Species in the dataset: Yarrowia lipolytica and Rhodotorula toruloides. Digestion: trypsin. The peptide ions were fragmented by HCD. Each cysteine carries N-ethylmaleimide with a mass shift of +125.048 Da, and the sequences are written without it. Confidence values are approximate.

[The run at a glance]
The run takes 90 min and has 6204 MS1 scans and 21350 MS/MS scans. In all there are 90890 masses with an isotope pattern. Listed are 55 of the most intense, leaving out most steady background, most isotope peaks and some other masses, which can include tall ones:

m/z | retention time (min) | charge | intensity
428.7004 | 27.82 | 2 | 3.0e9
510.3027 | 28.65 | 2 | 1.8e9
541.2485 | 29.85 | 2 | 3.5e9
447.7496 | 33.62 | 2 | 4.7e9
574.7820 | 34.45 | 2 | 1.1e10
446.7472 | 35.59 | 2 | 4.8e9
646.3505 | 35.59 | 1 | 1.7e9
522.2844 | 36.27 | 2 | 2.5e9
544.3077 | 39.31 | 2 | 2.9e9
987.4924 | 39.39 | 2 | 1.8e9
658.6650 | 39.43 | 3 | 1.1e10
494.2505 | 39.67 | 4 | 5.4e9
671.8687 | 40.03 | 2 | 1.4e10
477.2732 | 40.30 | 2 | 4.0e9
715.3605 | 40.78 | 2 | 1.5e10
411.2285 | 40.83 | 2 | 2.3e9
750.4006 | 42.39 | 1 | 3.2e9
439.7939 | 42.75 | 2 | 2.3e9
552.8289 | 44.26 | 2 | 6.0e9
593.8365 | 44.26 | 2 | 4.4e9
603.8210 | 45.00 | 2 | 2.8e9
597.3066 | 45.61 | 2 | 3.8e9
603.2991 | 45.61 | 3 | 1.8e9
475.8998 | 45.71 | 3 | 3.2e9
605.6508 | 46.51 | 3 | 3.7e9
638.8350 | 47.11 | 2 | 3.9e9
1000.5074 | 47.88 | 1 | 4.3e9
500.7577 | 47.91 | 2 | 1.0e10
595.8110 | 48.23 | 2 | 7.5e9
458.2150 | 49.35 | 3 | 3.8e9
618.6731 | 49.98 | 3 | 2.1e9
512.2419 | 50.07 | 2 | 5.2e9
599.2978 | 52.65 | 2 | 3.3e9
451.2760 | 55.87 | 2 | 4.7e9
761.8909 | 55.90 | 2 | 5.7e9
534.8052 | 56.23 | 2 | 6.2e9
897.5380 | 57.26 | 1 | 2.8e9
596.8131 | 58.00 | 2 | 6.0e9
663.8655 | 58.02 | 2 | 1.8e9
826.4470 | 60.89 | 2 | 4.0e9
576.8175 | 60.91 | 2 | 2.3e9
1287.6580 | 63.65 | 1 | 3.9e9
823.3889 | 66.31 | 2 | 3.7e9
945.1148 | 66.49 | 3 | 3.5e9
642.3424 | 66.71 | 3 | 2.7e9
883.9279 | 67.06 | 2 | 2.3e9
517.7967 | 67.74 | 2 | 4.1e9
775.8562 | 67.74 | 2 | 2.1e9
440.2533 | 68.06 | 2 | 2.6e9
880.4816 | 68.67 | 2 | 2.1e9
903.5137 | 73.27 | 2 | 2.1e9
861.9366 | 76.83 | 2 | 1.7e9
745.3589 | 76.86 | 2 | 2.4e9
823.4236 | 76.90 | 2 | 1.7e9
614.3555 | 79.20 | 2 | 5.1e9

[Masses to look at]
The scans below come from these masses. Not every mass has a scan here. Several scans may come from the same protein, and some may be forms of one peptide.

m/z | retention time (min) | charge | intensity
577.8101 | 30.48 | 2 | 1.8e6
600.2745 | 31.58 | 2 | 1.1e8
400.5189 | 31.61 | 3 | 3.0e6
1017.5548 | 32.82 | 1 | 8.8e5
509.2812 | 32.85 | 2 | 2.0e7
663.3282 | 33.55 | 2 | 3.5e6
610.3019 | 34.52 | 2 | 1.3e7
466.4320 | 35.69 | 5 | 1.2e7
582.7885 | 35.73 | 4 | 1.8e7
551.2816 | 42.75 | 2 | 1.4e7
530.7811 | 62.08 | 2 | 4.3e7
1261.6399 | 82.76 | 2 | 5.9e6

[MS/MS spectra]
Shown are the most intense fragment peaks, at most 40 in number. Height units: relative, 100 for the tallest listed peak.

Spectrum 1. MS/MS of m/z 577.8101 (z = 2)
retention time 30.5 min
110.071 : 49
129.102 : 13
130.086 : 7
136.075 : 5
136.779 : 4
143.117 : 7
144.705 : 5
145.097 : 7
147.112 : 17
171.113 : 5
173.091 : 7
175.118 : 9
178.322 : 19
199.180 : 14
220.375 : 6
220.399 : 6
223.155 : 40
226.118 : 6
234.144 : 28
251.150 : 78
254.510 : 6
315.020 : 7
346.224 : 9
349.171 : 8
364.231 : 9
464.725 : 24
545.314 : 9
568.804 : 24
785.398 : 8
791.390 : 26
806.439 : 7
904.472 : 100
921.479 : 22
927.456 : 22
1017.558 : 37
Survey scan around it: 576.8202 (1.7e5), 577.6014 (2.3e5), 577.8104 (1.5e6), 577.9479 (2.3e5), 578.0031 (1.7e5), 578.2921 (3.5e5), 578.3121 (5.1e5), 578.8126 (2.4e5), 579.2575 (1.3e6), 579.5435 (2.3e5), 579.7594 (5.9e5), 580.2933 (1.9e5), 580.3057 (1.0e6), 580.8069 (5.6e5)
Candidate peptides: {"HLLSNQLDSK": "99%"}
From: 40S ribosomal protein s18 (FGENESH: predicted gene_2.380, A0A061AEQ7)
Explained peaks:
- y1, 147.11
- y2, 234.14
- y3, 349.17
- y7, 791.39
- y8, 904.47
- y9, 1017.56
- b2, 251.15
- b3, 364.23
- b8, 921.48
- y1-H2O, 129.10
- y1-NH3, 130.09
- b3-H2O, 346.22
- a2, 223.16
- precursor-H2O²⁺, 568.80
- imm(H), 110.07

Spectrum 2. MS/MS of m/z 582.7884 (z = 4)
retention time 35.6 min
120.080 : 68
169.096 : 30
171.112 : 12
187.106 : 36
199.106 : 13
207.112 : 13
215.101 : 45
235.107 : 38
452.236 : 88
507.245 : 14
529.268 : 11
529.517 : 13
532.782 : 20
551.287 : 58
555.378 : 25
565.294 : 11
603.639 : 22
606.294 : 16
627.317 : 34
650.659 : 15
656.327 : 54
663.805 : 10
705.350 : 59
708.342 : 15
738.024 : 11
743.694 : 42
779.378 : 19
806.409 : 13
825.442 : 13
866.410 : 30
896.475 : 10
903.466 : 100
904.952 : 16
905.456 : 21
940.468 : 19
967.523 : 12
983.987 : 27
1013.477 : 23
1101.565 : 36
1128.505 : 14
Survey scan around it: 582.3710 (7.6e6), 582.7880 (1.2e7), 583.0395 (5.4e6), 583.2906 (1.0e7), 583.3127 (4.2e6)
Candidate peptides: {"VDFSATTRPHDPTPGEYRGPK": "90%"}
From: RRM domain-containing protein (AAT19DRAFT_9652, A0A2T0A2U8)
Explained peaks:
- y7, 806.41
- y8, 903.47
- y8²⁺, 452.24
- y10, 1101.57
- y10²⁺, 551.29
- y16²⁺, 904.95
- y16³⁺, 603.64
- y17²⁺, 940.47
- y17³⁺, 627.32
- y18²⁺, 983.99
- y18³⁺, 656.33
- y19³⁺, 705.35
- y19⁴⁺, 529.27
- y20³⁺, 743.69
- b2, 215.10
- a2, 187.11
- internal PT-CO, 171.11
- internal PT, 199.11
- internal FS-CO, 207.11
- internal FS, 235.11
- imm(F), 120.08
- y19⁴⁺ 13C, 529.52
- y16²⁺ 13C, 905.46

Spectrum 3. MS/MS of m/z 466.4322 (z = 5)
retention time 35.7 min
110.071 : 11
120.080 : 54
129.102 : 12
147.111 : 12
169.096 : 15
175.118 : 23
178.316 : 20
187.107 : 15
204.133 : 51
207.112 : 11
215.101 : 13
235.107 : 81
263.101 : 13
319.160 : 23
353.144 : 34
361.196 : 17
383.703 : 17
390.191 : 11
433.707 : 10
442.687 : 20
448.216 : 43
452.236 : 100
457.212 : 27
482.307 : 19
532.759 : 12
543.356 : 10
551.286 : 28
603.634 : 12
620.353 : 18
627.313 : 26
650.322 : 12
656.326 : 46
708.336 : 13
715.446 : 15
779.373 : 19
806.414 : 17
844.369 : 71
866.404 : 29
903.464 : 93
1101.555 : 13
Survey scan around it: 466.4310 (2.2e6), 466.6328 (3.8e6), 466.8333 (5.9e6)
Same neutral mass as scan 2, at another charge and at about the same time. The peaks in common include that scan's y7, y8, y8²⁺, y10, y10²⁺, y16³⁺, y17³⁺ and y18³⁺.
Candidate peptides: {"VDFSATTRPHDPTPGEYRGPK": "90%"}
From: RRM domain-containing protein (AAT19DRAFT_9652, A0A2T0A2U8)
Explained peaks:
- y1, 147.11
- y5, 620.35
- y7, 806.41
- y8, 903.46
- y8²⁺, 452.24
- y10, 1101.56
- y10²⁺, 551.29
- y16³⁺, 603.63
- y17³⁺, 627.31
- y18³⁺, 656.33
- b2, 215.10
- y1-H2O, 129.10
- a2, 187.11
- internal FS-CO, 207.11
- internal FS, 235.11
- internal DF, 263.10
- imm(H), 110.07
- imm(F), 120.08

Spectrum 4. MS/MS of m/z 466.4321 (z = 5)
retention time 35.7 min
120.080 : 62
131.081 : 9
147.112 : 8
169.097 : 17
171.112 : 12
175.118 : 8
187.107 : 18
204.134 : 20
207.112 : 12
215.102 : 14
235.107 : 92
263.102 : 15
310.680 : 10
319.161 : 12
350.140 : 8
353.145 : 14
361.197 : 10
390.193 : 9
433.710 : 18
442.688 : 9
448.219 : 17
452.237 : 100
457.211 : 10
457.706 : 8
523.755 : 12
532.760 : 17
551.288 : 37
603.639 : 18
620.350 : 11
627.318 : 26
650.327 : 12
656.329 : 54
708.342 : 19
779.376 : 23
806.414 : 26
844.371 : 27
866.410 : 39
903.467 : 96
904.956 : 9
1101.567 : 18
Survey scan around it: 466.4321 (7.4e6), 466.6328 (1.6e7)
Same neutral mass as scan 2, at another charge and at about the same time. The peaks in common include scan 2's y8, y8²⁺, y10, y10²⁺, y16²⁺, y16³⁺, y17³⁺ and y18³⁺.
Candidate peptides: {"VDFSATTRPHDPTPGEYRGPK": "90%"}
From: RRM domain-containing protein (AAT19DRAFT_9652, A0A2T0A2U8)
Explained peaks:
- y1, 147.11
- y5, 620.35
- y5²⁺, 310.68
- y7, 806.41
- y8, 903.47
- y8²⁺, 452.24
- y10, 1101.57
- y10²⁺, 551.29
- y16²⁺, 904.96
- y16³⁺, 603.64
- y17³⁺, 627.32
- y18³⁺, 656.33
- b2, 215.10
- a2, 187.11
- internal FS-CO, 207.11
- internal FS, 235.11
- internal DF, 263.10
- imm(F), 120.08

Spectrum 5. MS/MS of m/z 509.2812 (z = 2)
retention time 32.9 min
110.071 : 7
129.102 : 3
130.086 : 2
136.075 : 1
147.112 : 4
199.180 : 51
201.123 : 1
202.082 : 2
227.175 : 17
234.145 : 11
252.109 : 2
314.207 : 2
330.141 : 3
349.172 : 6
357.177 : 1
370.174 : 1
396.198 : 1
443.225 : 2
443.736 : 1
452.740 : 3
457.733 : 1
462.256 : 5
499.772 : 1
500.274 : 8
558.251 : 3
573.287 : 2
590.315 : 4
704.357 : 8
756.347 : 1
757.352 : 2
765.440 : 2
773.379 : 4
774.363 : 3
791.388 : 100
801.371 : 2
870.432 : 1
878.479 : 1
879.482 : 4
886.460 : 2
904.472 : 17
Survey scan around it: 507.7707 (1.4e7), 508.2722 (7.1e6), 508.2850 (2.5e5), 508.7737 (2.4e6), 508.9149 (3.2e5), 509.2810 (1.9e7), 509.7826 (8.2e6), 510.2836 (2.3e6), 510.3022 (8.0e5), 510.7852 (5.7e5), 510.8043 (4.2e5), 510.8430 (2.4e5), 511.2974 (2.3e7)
Against scan 1, this peptide measures about 137.06 Da lighter. Recurring here: scan 1's y1, y2, y3, y7 and y8. Moved by the same mass: that scan's b3 to 227.18 (b2 here).
Candidate peptides: {"LLSNQLDSK": "99%"}
From: 40S ribosomal protein s18 (FGENESH: predicted gene_2.380, A0A061AEQ7)
Explained peaks:
- y1, 147.11
- y2, 234.15
- y3, 349.17
- y4, 462.26
- y5, 590.32
- y6, 704.36
- y7, 791.39
- y7²⁺, 396.20
- y8, 904.47
- y8²⁺, 452.74
- b2, 227.18
- b3, 314.21
- y1-H2O, 129.10
- y1-NH3, 130.09
- y5-NH3, 573.29
- y7-H2O, 773.38
- y7-NH3, 774.36
- y8-H2O, 886.46
- y8-H2O²⁺, 443.74
- a2, 199.18
- precursor-H2O²⁺, 500.27
- internal LS, 201.12
- internal SN, 202.08
- internal SNQ, 330.14
- internal QLD, 357.18
- internal LSNQ, 443.23

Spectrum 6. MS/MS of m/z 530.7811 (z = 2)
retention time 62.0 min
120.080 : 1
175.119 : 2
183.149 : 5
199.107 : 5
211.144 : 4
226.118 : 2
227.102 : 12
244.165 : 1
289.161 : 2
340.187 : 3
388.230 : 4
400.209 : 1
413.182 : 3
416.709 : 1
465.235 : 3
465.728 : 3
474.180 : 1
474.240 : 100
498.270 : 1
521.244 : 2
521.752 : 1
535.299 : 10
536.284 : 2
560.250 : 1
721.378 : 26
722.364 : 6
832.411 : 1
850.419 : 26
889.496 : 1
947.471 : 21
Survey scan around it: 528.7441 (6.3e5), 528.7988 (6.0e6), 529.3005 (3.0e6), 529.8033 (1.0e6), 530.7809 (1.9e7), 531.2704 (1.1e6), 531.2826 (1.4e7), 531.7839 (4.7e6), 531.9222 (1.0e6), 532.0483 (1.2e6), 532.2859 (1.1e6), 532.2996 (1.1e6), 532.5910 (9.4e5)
Candidate peptides: {"IPQ[Deamidated]WFVNR": "99%"}
From: 40S ribosomal protein s18 (FGENESH: predicted gene_2.380, A0A061AEQ7)
Explained peaks:
- y1, 175.12
- y2, 289.16
- y3, 388.23
- y4, 535.30
- y5, 721.38
- y6, 850.42
- y7, 947.47
- y7²⁺, 474.24
- b2, 211.14
- b3, 340.19
- y7-NH3²⁺, 465.73
- a2, 183.15
- internal PQ[Deamidated]-CO, 199.11
- internal PQ[Deamidated], 227.10
- internal PQ[Deamidated]W, 413.18
- internal PQ[Deamidated]WF, 560.25
- imm(F), 120.08

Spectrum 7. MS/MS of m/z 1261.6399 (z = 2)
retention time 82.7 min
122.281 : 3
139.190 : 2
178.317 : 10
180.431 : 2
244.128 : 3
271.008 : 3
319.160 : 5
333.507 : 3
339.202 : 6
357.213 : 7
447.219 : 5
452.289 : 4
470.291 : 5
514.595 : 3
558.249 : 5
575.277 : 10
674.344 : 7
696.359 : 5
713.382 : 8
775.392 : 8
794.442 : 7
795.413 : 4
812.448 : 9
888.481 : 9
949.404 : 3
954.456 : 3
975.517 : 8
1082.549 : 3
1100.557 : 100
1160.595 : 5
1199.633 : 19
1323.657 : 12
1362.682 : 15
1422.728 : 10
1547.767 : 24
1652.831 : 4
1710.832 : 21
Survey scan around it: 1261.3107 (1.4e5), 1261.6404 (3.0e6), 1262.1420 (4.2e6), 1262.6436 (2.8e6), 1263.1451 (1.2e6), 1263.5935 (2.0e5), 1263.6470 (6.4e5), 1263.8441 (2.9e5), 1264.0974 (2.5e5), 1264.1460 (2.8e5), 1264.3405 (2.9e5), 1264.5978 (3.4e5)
Candidate peptides: {"AATLINEVYGQYVPDLTVQQGDK": "99%"}
From: tRNA binding protein (Rt10032_c03g1340, A0A511KAC0)
Explained peaks:
- y3, 319.16
- y4, 447.22
- y5, 575.28
- y6, 674.34
- y7, 775.39
- y8, 888.48
- y10, 1100.56
- y11, 1199.63
- y12, 1362.68
- y14, 1547.77
- y15, 1710.83
- b3, 244.13
- b4, 357.21
- b5, 470.29
- b7, 713.38
- b8, 812.45
- b9, 975.52
- b11, 1160.60
- b12, 1323.66
- b13, 1422.73
- y5-NH3, 558.25
- y10-H2O, 1082.55
- b4-H2O, 339.20
- b5-H2O, 452.29
- b7-NH3, 696.36
- b8-H2O, 794.44
- b8-NH3, 795.41

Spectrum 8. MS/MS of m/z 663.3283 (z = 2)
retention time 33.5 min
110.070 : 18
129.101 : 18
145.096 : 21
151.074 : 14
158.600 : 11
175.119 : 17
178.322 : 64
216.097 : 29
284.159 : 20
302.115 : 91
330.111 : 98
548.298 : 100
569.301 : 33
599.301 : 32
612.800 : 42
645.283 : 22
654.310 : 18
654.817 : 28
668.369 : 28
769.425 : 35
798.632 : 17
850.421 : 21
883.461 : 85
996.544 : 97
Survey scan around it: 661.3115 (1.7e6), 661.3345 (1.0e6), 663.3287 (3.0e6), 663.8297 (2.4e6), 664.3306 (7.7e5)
Candidate peptides: {"TCLNTVHEGVK": "99%"}
From: 3-dehydrosphinganine reductase (FGENESH: predicted gene_11.255, A0A0K3CLT1)
Explained peaks:
- y5, 569.30
- y6, 668.37
- y7, 769.43
- y8, 883.46
- y9, 996.54
- y10²⁺, 612.80
- b2, 330.11
- y1-H2O, 129.10
- a2, 302.12
- precursor-NH3²⁺, 654.82
- internal NT, 216.10
- imm(H), 110.07

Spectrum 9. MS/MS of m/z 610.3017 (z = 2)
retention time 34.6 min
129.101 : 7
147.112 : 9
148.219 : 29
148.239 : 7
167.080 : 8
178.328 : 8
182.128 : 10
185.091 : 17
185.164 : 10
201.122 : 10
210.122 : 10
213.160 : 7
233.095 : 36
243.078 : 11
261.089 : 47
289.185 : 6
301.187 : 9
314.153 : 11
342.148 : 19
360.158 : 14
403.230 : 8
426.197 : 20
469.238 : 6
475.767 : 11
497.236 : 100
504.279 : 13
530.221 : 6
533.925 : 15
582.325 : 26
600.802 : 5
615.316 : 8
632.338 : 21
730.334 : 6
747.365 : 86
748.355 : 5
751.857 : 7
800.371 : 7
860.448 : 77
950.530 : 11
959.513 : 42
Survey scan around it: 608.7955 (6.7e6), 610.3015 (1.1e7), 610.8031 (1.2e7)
Candidate peptides: {"EMVLDQTNAAK": "99%"}
From: RHTO0S15e05006g1_1 (RHTO0S_15e05006g, A0A061BF41)
Explained peaks:
- y1, 147.11
- y3, 289.19
- y4, 403.23
- y5, 504.28
- y6, 632.34
- y7, 747.37
- y8, 860.45
- y9, 959.51
- b2, 261.09
- b3, 360.16
- y1-H2O, 129.10
- y2-NH3, 201.12
- y6-NH3, 615.32
- y7-NH3, 730.33
- b2-H2O, 243.08
- b3-H2O, 342.15
- a2, 233.10
- internal VL-CO, 185.16
- internal VL, 213.16

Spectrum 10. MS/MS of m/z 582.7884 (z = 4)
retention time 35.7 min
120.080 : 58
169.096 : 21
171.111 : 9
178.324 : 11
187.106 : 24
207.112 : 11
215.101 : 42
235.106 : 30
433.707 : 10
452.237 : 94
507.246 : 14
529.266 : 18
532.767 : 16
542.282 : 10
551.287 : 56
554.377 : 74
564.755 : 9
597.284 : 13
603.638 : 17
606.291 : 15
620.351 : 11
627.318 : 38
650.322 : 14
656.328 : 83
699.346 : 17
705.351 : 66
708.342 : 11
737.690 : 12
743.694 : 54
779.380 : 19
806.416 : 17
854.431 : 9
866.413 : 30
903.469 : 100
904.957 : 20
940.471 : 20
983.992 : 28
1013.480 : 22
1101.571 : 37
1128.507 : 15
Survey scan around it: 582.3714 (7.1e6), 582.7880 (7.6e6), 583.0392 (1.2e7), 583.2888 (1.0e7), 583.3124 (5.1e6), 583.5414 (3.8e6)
Same precursor as scan 2 and at about the same time. The peaks in common include that scan's y16³⁺, y17²⁺, y17³⁺, y18²⁺, y18³⁺, y19³⁺, y19⁴⁺ and y20³⁺.
Candidate peptides: {"VDFSATTRPHDPTPGEYRGPK": "99%"}
From: RRM domain-containing protein (AAT19DRAFT_9652, A0A2T0A2U8)
Explained peaks:
- y5, 620.35
- y7, 806.42
- y8, 903.47
- y8²⁺, 452.24
- y10, 1101.57
- y10²⁺, 551.29
- y15²⁺, 854.43
- y16²⁺, 904.96
- y16³⁺, 603.64
- y17²⁺, 940.47
- y17³⁺, 627.32
- y18²⁺, 983.99
- y18³⁺, 656.33
- y19³⁺, 705.35
- y19⁴⁺, 529.27
- y20³⁺, 743.69
- b2, 215.10
- y10-H2O²⁺, 542.28
- a2, 187.11
- internal FS-CO, 207.11
- internal FS, 235.11
- imm(F), 120.08

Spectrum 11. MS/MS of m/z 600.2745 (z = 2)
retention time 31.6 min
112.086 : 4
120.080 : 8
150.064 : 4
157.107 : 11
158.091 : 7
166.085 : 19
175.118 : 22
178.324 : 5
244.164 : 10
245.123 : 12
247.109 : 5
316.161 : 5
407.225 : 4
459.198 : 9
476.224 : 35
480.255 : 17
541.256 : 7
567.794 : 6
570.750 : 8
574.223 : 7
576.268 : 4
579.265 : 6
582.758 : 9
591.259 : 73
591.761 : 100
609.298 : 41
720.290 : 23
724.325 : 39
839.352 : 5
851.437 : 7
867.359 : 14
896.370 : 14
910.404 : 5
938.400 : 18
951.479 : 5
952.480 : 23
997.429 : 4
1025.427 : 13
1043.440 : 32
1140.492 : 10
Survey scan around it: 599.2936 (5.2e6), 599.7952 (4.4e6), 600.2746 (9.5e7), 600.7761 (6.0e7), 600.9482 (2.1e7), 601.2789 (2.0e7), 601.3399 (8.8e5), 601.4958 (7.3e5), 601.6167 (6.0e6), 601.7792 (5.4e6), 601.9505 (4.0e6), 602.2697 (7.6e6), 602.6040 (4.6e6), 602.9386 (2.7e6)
Candidate peptides: {"RFGDDEFASR": "99%"}
From: RRM domain-containing protein (AAT19DRAFT_9652, A0A2T0A2U8)
Explained peaks:
- y1, 175.12
- y4, 480.26
- y5, 609.30
- y6, 724.33
- y7, 839.35
- y8, 896.37
- y9, 1043.44
- b4, 476.22
- b5, 591.26
- b6, 720.29
- b7, 867.36
- b8, 938.40
- b9, 1025.43
- y1-H2O, 157.11
- y1-NH3, 158.09
- y2-NH3, 245.12
- y3-NH3, 316.16
- b4-NH3, 459.20
- b5-NH3, 574.22
- a8, 910.40
- a9, 997.43
- precursor-NH3²⁺, 591.76
- imm(R-NH3), 112.09
- imm(F), 120.08

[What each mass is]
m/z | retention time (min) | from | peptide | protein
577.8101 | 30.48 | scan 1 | HLLSNQLDSK | 40S ribosomal protein s18 (A0A061AEQ7)
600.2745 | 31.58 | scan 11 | RFGDDEFASR | RRM domain-containing protein (A0A2T0A2U8)
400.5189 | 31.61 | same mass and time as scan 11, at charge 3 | RFGDDEFASR | RRM domain-containing protein (A0A2T0A2U8)
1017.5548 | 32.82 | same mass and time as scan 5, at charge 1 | LLSNQLDSK | 40S ribosomal protein s18 (A0A061AEQ7)
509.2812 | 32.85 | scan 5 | LLSNQLDSK | 40S ribosomal protein s18 (A0A061AEQ7)
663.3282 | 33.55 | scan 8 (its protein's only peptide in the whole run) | TCLNTVHEGVK | 3-dehydrosphinganine reductase (A0A0K3CLT1) (rests on one peptide)
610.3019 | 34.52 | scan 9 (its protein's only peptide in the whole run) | EMVLDQTNAAK | RHTO0S15e05006g1_1 (A0A061BF41) (rests on one peptide)
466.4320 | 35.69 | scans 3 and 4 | VDFSATTRPHDPTPGEYRGPK | RRM domain-containing protein (A0A2T0A2U8)
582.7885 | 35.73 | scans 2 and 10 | VDFSATTRPHDPTPGEYRGPK | RRM domain-containing protein (A0A2T0A2U8)
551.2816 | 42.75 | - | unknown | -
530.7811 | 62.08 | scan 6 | IPQ[Deamidated]WFVNR | 40S ribosomal protein s18 (A0A061AEQ7)
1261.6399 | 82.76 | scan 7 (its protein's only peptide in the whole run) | AATLINEVYGQYVPDLTVQQGDK | tRNA binding protein (A0A511KAC0) (rests on one peptide)

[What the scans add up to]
- Scans 1, 5 and 6: 3 peptides of 40S ribosomal protein s18 (FGENESH: predicted gene_2.380, A0A061AEQ7). These scans cover residues 82-89 and 100-109 of its 155 residues.
- Scans 2, 3, 4, 10 and 11: 2 peptides of RRM domain-containing protein (AAT19DRAFT_9652, A0A2T0A2U8). These scans cover residues 76-106 of its 260 residues.